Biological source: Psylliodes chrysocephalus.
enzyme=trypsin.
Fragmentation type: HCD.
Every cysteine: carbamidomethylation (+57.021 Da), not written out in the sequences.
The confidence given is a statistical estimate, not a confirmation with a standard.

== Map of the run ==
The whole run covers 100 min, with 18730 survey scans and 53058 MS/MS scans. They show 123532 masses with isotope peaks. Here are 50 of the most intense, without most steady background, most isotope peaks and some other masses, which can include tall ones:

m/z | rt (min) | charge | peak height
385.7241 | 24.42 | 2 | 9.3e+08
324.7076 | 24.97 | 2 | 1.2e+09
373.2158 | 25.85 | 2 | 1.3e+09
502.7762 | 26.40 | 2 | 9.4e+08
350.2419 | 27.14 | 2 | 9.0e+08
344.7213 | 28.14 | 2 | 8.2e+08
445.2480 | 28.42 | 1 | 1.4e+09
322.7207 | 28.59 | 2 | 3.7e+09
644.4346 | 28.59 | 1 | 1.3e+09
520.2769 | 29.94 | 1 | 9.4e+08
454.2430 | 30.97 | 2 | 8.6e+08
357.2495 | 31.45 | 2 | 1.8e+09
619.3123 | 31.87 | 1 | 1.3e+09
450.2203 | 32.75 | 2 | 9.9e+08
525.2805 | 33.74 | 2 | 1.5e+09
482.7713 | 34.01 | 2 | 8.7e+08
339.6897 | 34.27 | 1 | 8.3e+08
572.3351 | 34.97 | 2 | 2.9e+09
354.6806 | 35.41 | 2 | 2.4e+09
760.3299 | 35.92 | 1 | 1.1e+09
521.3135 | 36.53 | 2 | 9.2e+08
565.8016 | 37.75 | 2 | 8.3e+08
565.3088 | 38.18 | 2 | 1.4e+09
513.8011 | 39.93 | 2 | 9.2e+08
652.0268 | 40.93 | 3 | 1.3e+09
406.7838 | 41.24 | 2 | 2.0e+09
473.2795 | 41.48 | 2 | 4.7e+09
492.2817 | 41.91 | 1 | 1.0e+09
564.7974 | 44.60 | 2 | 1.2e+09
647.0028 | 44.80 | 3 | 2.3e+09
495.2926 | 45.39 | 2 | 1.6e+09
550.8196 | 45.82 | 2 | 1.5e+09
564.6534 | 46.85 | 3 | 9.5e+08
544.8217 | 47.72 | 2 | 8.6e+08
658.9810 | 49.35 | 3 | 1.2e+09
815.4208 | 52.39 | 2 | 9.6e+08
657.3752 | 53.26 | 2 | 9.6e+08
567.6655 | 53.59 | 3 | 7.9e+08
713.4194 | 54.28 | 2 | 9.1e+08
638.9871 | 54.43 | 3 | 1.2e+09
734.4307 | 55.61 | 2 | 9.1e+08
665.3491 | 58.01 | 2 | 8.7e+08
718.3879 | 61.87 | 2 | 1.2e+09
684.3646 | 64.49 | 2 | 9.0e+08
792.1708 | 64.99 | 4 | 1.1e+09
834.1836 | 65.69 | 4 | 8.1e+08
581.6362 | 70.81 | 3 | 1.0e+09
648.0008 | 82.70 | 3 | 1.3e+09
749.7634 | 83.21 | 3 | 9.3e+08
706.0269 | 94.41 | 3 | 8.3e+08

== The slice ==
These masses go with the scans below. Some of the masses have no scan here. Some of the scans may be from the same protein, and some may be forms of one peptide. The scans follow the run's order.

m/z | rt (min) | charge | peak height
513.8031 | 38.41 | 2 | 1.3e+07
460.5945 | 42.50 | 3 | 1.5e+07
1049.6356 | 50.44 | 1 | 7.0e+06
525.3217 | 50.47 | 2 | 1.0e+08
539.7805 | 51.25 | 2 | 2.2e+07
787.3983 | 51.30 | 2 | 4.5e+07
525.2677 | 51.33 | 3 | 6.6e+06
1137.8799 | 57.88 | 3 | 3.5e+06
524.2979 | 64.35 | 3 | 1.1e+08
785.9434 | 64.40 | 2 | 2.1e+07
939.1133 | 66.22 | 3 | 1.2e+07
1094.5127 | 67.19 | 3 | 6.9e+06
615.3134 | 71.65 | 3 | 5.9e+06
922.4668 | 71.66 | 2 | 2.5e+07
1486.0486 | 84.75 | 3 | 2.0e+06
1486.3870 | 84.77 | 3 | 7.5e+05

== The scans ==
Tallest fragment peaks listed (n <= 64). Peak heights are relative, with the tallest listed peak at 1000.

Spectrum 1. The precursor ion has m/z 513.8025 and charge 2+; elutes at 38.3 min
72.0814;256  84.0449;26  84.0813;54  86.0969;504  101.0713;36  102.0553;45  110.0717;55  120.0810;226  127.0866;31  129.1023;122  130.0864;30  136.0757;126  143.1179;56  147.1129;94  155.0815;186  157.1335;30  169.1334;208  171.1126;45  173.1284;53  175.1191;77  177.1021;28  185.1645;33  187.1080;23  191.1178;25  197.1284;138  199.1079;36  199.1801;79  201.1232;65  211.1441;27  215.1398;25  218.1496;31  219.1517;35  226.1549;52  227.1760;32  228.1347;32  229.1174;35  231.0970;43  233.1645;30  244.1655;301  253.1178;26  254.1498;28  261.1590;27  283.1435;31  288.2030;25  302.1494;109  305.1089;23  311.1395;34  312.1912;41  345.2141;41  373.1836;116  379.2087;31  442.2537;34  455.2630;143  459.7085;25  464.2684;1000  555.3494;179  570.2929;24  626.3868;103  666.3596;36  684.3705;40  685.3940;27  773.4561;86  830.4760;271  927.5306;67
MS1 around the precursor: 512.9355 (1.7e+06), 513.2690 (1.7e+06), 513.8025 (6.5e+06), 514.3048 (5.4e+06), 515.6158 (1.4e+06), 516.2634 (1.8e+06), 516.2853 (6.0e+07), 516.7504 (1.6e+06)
Putative IDs:
1) VPGFAPLTPK 99%
Protein: Tubulin beta chain (PSYICH_LOCUS1766, A0A9P0CFZ7)
Annotation: 72.0814 is imm V; 84.0813 is imm K-17; 86.0969 is imm L/I; 120.0810 is imm F; 127.0866 is internal-PG-28; 129.1023 is y1-18; 130.0864 is y1-17; 147.1129 is y1; 155.0815 is internal-PG; 169.1334 is a2; 171.1126 is internal-TP-28; 197.1284 is b2; 199.1079 is internal-TP; 211.1441 is internal-PL; 215.1398 is internal-LT; 226.1549 is a3; 244.1655 is y2; 254.1498 is b3; 302.1494 is internal-PGF; 312.1912 is internal-PLT; 345.2141 is y3; 455.2630 is y9-18^2; 464.2684 is y9^2; 555.3494 is y5; 626.3868 is y6; 773.4561 is y7; 830.4760 is y8; 927.5306 is y9

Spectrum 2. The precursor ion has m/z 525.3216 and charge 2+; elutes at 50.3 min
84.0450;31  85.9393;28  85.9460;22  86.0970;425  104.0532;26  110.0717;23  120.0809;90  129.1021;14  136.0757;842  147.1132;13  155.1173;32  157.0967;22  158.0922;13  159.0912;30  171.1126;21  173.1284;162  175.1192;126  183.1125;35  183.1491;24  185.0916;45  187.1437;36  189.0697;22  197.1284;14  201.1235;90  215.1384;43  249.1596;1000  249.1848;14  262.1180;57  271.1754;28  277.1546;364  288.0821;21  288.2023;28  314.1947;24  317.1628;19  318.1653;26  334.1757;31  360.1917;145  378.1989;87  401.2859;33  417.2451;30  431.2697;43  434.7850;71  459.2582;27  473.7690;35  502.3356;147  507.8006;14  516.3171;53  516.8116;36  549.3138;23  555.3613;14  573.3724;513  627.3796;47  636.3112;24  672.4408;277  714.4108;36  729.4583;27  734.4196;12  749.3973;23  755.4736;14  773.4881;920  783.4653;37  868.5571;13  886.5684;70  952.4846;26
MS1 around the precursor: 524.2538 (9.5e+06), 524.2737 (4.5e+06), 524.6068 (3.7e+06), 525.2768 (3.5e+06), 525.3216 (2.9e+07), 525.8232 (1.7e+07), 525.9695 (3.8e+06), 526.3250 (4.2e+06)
Putative IDs:
1) YLTVATILR 99%
Protein: Tubulin beta chain (PSYICH_LOCUS1766, A0A9P0CFZ7)
Annotation: 86.0970 is imm L/I; 136.0757 is imm Y; 158.0922 is y1-17; 171.1126 is internal-VA; 173.1284 is internal-TV-28; 175.1192 is y1; 183.1125 is internal-TV-18; 187.1437 is internal-LT-28; 197.1284 is internal-LT-18; 201.1235 is internal-TV; 215.1384 is internal-LT; 249.1596 is a2; 271.1754 is y2-17; 277.1546 is b2; 288.2023 is y2; 360.1917 is b3-18; 378.1989 is b3; 401.2859 is y3; 434.7850 is y8-18^2; 459.2582 is b4-18; 502.3356 is y4; 516.3171 is parent-18^2; 516.8116 is parent-17^2; 555.3613 is y5-18; 573.3724 is y5; 672.4408 is y6; 755.4736 is y7-18; 773.4881 is y7; 868.5571 is y8-18; 886.5684 is y8

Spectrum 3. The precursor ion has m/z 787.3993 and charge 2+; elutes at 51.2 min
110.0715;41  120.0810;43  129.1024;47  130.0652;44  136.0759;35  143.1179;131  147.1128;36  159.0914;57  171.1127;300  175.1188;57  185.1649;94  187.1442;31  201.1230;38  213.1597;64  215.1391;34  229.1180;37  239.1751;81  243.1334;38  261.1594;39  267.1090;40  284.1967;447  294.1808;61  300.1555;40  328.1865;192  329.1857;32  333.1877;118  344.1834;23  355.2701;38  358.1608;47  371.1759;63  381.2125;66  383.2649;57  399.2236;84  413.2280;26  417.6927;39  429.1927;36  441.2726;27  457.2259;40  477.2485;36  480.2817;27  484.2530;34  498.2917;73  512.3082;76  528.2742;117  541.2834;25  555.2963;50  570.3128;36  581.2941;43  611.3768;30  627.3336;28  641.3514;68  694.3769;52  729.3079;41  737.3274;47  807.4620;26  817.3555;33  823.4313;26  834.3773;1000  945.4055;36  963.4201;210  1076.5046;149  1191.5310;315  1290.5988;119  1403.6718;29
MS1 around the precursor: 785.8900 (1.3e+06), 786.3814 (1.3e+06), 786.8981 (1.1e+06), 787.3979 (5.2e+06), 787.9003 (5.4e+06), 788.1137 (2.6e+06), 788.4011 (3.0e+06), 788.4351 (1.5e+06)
Putative IDs:
1) AVLVDLEPGTMDSAR 99%
Protein: Tubulin beta chain (PSYICH_LOCUS1766, A0A9P0CFZ7)
Annotation: 143.1179 is a2; 171.1127 is b2; 175.1188 is y1; 185.1649 is internal-VL-28; 201.1230 is internal-DL-28; 213.1597 is internal-VL; 215.1391 is internal-LE-28; 229.1180 is internal-DL; 243.1334 is internal-LE; 284.1967 is b3; 328.1865 is internal-LVD; 333.1877 is y3; 355.2701 is a4; 358.1608 is internal-DLE; 383.2649 is b4; 417.6927 is y8^2; 441.2726 is internal-LVDL; 457.2259 is internal-VDLE; 480.2817 is b5-18; 498.2917 is b5; 611.3768 is b6; 737.3274 is y7; 817.3555 is y8-17; 834.3773 is y8; 945.4055 is y9-18; 963.4201 is y9; 1076.5046 is y10; 1191.5310 is y11; 1290.5988 is y12; 1403.6718 is y13

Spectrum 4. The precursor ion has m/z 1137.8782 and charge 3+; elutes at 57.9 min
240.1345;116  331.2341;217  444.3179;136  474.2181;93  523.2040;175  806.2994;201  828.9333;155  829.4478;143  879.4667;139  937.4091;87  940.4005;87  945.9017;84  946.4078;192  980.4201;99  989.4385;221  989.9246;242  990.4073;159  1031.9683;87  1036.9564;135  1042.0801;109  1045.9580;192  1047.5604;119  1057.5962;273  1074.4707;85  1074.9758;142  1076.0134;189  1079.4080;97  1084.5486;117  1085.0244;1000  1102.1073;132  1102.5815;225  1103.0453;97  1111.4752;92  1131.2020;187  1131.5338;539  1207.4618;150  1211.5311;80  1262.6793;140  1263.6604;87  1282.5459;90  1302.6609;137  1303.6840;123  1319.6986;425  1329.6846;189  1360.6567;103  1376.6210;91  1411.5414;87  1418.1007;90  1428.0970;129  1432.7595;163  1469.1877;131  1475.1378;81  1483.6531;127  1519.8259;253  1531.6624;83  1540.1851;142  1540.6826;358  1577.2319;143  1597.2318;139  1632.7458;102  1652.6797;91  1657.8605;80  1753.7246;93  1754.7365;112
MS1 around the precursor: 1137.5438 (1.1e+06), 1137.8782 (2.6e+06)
Putative IDs:
1) KESEGCDCLQGFQLTHSLGGGTGSGMGTLLIAK selected as M+2 85%
2) another sequence or form 15%
Protein: Tubulin beta chain (PSYICH_LOCUS1766, A0A9P0CFZ7)
Annotation: 240.1345 is b2-18; 331.2341 is y3; 444.3179 is y4; 474.2181 is b4; 806.2994 is b7; 828.9333 is y18^2; 879.4667 is y19^2; 937.4091 is b16-17^2; 945.9017 is b16^2; 946.4078 is b16^2 isotope; 980.4201 is b17-18^2; 989.4385 is b17^2; 1036.9564 is b18-18^2; 1045.9580 is b18^2; 1074.4707 is b19^2; 1074.9758 is b19^2 isotope; 1079.4080 is b9; 1131.2020 is parent-18^3; 1131.5338 is parent-17^3; 1207.4618 is b10; 1262.6793 is y14; 1282.5459 is b25^2; 1302.6609 is y26^2; 1319.6986 is y15; 1411.5414 is b12; 1418.1007 is b28-18^2; 1432.7595 is y16; 1475.1378 is b29-17^2; 1483.6531 is b29^2; 1519.8259 is y17; 1531.6624 is b30-17^2; 1540.1851 is b30^2; 1540.6826 is b30^2 isotope; 1632.7458 is y32-17^2; 1652.6797 is b14; 1753.7246 is b15; 1754.7365 is b15 isotope

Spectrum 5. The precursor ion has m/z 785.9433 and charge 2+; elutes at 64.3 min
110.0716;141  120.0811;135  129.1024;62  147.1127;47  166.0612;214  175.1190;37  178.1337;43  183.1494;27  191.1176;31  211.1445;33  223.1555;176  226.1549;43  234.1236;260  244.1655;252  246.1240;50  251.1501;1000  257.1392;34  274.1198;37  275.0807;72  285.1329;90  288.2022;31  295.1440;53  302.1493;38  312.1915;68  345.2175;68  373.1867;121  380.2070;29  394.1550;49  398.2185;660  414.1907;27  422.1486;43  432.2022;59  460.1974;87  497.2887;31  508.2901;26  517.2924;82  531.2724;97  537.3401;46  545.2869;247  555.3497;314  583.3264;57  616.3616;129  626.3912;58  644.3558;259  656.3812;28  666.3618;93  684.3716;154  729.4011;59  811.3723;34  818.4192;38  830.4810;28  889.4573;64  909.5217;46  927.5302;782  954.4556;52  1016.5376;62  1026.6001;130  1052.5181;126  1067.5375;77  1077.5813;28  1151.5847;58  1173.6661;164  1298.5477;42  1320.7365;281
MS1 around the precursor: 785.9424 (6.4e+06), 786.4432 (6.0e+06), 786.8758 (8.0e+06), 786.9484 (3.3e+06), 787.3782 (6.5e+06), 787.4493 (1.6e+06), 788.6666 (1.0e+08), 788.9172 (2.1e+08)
Against scan 1, this peptide measures about 544.28 Da heavier. Recurring here: that scan's y1, y2, y3, y5, y6, y8 and y9.
Putative IDs:
1) LHFFVPGFAPLTPK 99%
Protein: Tubulin beta chain (PSYICH_LOCUS1766, A0A9P0CFZ7)
Annotation: 110.0716 is imm H; 120.0811 is imm F; 129.1024 is y1-18; 147.1127 is y1; 183.1494 is internal-PL-28; 211.1445 is internal-PL; 223.1555 is a2; 226.1549 is y2-18; 244.1655 is y2; 251.1501 is b2; 257.1392 is internal-HF-28; 285.1329 is internal-HF; 295.1440 is internal-FF; 302.1493 is internal-PGF; 312.1915 is internal-PLT; 345.2175 is y3; 373.1867 is internal-PGFA; 380.2070 is b3-18; 398.2185 is b3; 432.2022 is internal-HFF; 517.2924 is a4; 531.2724 is internal-HFFV; 537.3401 is y5-18; 545.2869 is b4; 555.3497 is y5; 583.3264 is internal-PGFAPL; 616.3616 is a5; 626.3912 is y6; 644.3558 is b5; 729.4011 is y13^2; 830.4810 is y8; 909.5217 is y9-18; 927.5302 is y9; 1016.5376 is b9; 1026.6001 is y10; 1173.6661 is y11; 1320.7365 is y12

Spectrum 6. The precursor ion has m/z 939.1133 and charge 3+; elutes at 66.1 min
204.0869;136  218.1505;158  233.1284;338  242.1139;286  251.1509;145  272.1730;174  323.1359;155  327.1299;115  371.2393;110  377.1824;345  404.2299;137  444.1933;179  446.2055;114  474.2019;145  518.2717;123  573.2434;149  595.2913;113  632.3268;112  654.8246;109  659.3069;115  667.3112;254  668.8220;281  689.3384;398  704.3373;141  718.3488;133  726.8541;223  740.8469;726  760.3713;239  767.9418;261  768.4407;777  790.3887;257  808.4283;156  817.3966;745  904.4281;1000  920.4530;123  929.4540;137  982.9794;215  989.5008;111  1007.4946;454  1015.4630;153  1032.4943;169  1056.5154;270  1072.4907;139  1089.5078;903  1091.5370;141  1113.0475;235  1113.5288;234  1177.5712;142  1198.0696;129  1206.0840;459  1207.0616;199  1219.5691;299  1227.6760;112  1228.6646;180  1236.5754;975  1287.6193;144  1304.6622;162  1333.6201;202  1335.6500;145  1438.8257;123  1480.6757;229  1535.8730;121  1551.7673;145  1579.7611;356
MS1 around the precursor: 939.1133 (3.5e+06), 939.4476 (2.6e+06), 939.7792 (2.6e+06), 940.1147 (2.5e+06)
Putative IDs:
1) SGPYGELFRPDNFVFGQSGAGNNWAK 99%
Protein: Tubulin beta chain (PSYICH_LOCUS1766, A0A9P0CFZ7)
Annotation: 218.1505 is y2; 242.1139 is b3; 327.1299 is internal-PDN; 404.2299 is y3; 444.1933 is b5-18; 474.2019 is internal-PDNF; 518.2717 is y4; 667.3112 is b12^2; 689.3384 is y6; 704.3373 is b7; 740.8469 is b13^2; 760.3713 is y7; 790.3887 is b14^2; 817.3966 is y8; 904.4281 is y9; 982.9794 is y18^2; 989.5008 is b9-18; 1007.4946 is b9; 1015.4630 is y10-17; 1032.4943 is y10; 1056.5154 is y19^2; 1072.4907 is y11-17; 1089.5078 is y11; 1113.0475 is y20^2; 1177.5712 is y21^2; 1206.0840 is y22^2; 1219.5691 is b11; 1236.5754 is y12; 1287.6193 is y23^2; 1333.6201 is b12; 1335.6500 is y13; 1480.6757 is b13; 1551.7673 is a14; 1579.7611 is b14

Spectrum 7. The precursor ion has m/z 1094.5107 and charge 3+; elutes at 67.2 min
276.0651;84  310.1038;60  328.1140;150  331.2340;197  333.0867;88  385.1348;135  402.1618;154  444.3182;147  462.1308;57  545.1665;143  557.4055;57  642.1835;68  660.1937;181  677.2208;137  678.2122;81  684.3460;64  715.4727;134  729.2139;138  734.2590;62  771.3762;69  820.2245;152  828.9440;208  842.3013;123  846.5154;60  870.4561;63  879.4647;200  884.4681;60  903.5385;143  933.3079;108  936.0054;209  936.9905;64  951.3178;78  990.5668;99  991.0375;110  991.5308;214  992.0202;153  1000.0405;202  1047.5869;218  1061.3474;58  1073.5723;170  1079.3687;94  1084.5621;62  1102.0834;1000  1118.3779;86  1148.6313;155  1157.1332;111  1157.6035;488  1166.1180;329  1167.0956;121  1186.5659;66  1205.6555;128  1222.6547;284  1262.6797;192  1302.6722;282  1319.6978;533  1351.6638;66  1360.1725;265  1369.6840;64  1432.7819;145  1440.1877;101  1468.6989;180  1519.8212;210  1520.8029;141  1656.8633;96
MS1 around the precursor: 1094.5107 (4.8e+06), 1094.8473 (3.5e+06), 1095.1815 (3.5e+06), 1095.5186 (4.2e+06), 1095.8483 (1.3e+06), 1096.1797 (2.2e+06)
Putative IDs:
1) ESEGCDCLQGFQLTHSLGGGTGSGMGTLLIAK 99%
Protein: Tubulin beta chain (PSYICH_LOCUS1766, A0A9P0CFZ7)
Annotation: 276.0651 is internal-CD; 328.1140 is b3-18; 331.2340 is y3; 333.0867 is internal-GCD; 385.1348 is b4-18; 444.3182 is y4; 462.1308 is internal-EGCD; 545.1665 is b5-18; 557.4055 is y5; 660.1937 is b6-18; 678.2122 is b6; 715.4727 is y7; 820.2245 is b7-18; 828.9440 is y18^2; 846.5154 is y8; 870.4561 is y19-18^2; 879.4647 is y19^2; 903.5385 is y9; 933.3079 is b8-18; 936.0054 is y20^2; 951.3178 is b8; 990.5668 is y10; 991.0375 is y21-18^2; 991.5308 is y21-17^2; 1000.0405 is y21^2; 1047.5869 is y11; 1073.5723 is y22^2; 1079.3687 is b9; 1102.0834 is y23^2; 1118.3779 is b10-18; 1148.6313 is y12; 1157.6035 is y24-17^2; 1166.1180 is y24^2; 1205.6555 is y13; 1222.6547 is y25^2; 1262.6797 is y14; 1302.6722 is y26^2; 1319.6978 is y15; 1351.6638 is y27-17^2; 1360.1725 is y27^2; 1432.7819 is y16; 1440.1877 is y28^2; 1468.6989 is y29^2; 1519.8212 is y17; 1656.8633 is y18

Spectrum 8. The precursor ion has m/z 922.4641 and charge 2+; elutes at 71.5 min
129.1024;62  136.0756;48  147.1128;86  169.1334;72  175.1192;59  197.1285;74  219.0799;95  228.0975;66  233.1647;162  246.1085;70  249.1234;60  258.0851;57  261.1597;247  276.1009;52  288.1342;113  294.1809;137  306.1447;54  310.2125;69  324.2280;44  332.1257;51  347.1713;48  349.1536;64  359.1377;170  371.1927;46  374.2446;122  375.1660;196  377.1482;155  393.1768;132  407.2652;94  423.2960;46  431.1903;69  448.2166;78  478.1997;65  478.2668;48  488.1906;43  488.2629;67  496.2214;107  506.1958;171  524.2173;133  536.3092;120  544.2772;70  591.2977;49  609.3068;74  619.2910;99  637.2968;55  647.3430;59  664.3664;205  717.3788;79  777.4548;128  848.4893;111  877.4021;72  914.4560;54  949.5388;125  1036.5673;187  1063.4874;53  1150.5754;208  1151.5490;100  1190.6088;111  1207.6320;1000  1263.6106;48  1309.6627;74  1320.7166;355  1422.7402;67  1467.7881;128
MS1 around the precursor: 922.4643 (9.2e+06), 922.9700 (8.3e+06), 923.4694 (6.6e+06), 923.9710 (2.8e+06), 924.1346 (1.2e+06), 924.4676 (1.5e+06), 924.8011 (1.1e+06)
Putative IDs:
1) MSGTFIGNSTAIQELFK 99%
Protein: Tubulin beta chain (PSYICH_LOCUS1766, A0A9P0CFZ7)
Annotation: 129.1024 is y1-18; 147.1128 is y1; 219.0799 is b2; 228.0975 is internal-SGT-18; 233.1647 is internal-FI-28; 246.1085 is internal-SGT; 249.1234 is internal-TF; 261.1597 is internal-FI; 276.1009 is b3; 288.1342 is internal-GTF-18; 294.1809 is y2; 306.1447 is internal-GTF; 349.1536 is a4; 359.1377 is b4-18; 371.1927 is internal-IQE; 377.1482 is b4; 393.1768 is internal-SGTF; 407.2652 is y3; 496.2214 is a5; 524.2173 is b5; 536.3092 is y4; 609.3068 is a6; 619.2910 is b6-18; 637.2968 is b6; 647.3430 is y5-17; 664.3664 is y5; 777.4548 is y6; 848.4893 is y7; 949.5388 is y8; 1036.5673 is y9; 1190.6088 is y11-17; 1207.6320 is y11; 1320.7166 is y12; 1467.7881 is y13

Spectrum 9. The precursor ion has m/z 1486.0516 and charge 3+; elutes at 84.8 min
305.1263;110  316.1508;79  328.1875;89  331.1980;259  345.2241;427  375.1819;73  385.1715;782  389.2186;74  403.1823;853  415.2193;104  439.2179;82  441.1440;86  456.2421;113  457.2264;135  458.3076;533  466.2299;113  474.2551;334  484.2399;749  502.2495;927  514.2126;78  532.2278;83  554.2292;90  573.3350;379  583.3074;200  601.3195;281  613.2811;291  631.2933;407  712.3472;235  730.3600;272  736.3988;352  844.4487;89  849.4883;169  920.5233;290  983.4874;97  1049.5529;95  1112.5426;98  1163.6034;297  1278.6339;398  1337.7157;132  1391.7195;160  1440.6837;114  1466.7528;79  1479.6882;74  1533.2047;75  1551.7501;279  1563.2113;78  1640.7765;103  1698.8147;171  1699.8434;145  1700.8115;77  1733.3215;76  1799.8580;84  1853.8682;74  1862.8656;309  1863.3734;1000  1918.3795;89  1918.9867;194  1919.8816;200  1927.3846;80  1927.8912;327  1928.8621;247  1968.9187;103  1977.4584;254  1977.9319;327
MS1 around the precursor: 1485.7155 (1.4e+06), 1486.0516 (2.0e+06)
Putative IDs:
1) VSDTVVEPYNATLSVHQLIEN[+0.9840]TDETFCIDNEALYDIGIR selected as M+1 60%
2) VSDTVVEPYNATLSVHQ[+0.9840]LIENTDETFCIDNEALYDIGIR selected as M+1 20%
3) VSDTVVEPYN[+0.9840]ATLSVHQLIENTDETFCIDNEALYDIGIR selected as M+1 10%
Protein: Tubulin beta chain (PSYICH_LOCUS1766, A0A9P0CFZ7)
Annotation, taking the likeliest candidate: 316.1508 is internal-DTV; 328.1875 is internal-VVE; 345.2241 is y3; 385.1715 is b4-18; 403.1823 is b4; 415.2193 is internal-DTVV; 458.3076 is y4; 474.2551 is a5; 484.2399 is b5-18; 502.2495 is b5; 573.3350 is y5; 583.3074 is b6-18; 601.3195 is b6; 712.3472 is b7-18; 730.3600 is b7; 736.3988 is y6; 849.4883 is y7; 920.5233 is y8; 1049.5529 is y9; 1163.6034 is y10; 1278.6339 is y11; 1391.7195 is y12; 1440.6837 is y24^2; 1479.6882 is parent-18^3; 1551.7501 is y13; 1640.7765 is y28^2; 1698.8147 is y14; 1733.3215 is y30^2; 1799.8580 is y15; 1863.3734 is y32^2; 1927.8912 is y33^2; 1968.9187 is y34-17^2; 1977.4584 is y34^2

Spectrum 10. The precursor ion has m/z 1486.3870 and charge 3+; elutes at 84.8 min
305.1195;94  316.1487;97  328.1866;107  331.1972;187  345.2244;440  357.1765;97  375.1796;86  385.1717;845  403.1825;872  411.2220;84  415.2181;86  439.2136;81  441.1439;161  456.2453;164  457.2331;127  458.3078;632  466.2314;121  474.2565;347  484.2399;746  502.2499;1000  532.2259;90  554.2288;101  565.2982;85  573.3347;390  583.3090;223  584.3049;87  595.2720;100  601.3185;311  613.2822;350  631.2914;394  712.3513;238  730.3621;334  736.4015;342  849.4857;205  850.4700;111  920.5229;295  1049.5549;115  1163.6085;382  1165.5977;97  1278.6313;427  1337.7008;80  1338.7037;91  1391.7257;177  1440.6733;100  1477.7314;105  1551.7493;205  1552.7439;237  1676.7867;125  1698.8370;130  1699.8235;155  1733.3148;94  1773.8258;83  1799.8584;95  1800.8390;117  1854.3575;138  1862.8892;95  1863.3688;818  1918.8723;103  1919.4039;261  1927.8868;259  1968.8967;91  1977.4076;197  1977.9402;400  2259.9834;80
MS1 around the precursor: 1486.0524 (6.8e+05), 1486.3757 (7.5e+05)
Putative IDs:
1) VSDTVVEPYNATLSVHQLIEN[+0.9840]TDETFCIDNEALYDIGIR selected as M+2 65%
2) VSDTVVEPYNATLSVHQ[+0.9840]LIENTDETFCIDNEALYDIGIR selected as M+2 15%
3) VSDTVVEPYNATLSVHQLIENTDETFCIDNEALYDIGIR selected as M+3 5%
4) VSDTVVEPYN[+0.9840]ATLSVHQLIENTDETFCIDNEALYDIGIR selected as M+2 5%
Either deamidation, or the instrument picked a heavier isotope.
Protein: Tubulin beta chain (PSYICH_LOCUS1766, A0A9P0CFZ7)
Annotation, taking the likeliest candidate: 316.1487 is internal-DTV; 328.1866 is internal-VVE; 345.2244 is y3; 385.1717 is b4-18; 403.1825 is b4; 415.2181 is internal-DTVV; 458.3078 is y4; 474.2565 is a5; 484.2399 is b5-18; 502.2499 is b5; 573.3347 is y5; 583.3090 is b6-18; 601.3185 is b6; 712.3513 is b7-18; 730.3621 is b7; 736.4015 is y6; 849.4857 is y7; 920.5229 is y8; 1049.5549 is y9; 1163.6085 is y10; 1278.6313 is y11; 1391.7257 is y12; 1440.6733 is y24^2; 1551.7493 is y13; 1552.7439 is y13 isotope; 1698.8370 is y14; 1733.3148 is y30^2; 1799.8584 is y15; 1854.3575 is y32-18^2; 1863.3688 is y32^2; 1918.8723 is y33-18^2; 1919.4039 is y33-17^2; 1927.8868 is y33^2; 1968.8967 is y34-17^2; 1977.4076 is y34^2; 2259.9834 is y19

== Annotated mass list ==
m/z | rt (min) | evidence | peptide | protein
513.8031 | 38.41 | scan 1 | VPGFAPLTPK | Tubulin beta chain (A0A9P0CFZ7)
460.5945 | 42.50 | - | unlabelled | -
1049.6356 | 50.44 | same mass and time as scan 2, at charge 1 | YLTVATILR | Tubulin beta chain (A0A9P0CFZ7)
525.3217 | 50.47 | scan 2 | YLTVATILR | Tubulin beta chain (A0A9P0CFZ7)
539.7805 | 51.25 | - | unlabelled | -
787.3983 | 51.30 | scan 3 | AVLVDLEPGTMDSAR | Tubulin beta chain (A0A9P0CFZ7)
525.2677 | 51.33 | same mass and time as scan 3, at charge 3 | AVLVDLEPGTMDSAR | Tubulin beta chain (A0A9P0CFZ7)
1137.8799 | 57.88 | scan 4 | KESEGCDCLQGFQLTHSLGGGTGSGMGTLLIAK selected as M+2 | Tubulin beta chain (A0A9P0CFZ7)
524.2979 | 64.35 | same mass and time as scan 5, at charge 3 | LHFFVPGFAPLTPK | Tubulin beta chain (A0A9P0CFZ7)
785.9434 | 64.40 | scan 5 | LHFFVPGFAPLTPK | Tubulin beta chain (A0A9P0CFZ7)
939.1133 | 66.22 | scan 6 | SGPYGELFRPDNFVFGQSGAGNNWAK | Tubulin beta chain (A0A9P0CFZ7)
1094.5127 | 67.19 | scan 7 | ESEGCDCLQGFQLTHSLGGGTGSGMGTLLIAK | Tubulin beta chain (A0A9P0CFZ7)
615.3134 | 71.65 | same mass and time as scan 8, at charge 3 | MSGTFIGNSTAIQELFK | Tubulin beta chain (A0A9P0CFZ7)
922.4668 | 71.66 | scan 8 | MSGTFIGNSTAIQELFK | Tubulin beta chain (A0A9P0CFZ7)
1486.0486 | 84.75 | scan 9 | VSDTVVEPYNATLSVHQLIEN[+0.9840]TDETFCIDNEALYDIGIR selected as M+1 (uncertain) | Tubulin beta chain (A0A9P0CFZ7)
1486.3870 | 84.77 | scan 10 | VSDTVVEPYNATLSVHQLIEN[+0.9840]TDETFCIDNEALYDIGIR selected as M+2 (uncertain) | Tubulin beta chain (A0A9P0CFZ7)

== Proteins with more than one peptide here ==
- Scans 1, 2, 3, 4, 5, 6, 7, 8, 9 and 10: 9 peptides of Tubulin beta chain (PSYICH_LOCUS1766, A0A9P0CFZ7). These scans cover residues 63-103, 122-154, 175-213, 263-276, 310-318 and 363-379 of its 449 residues.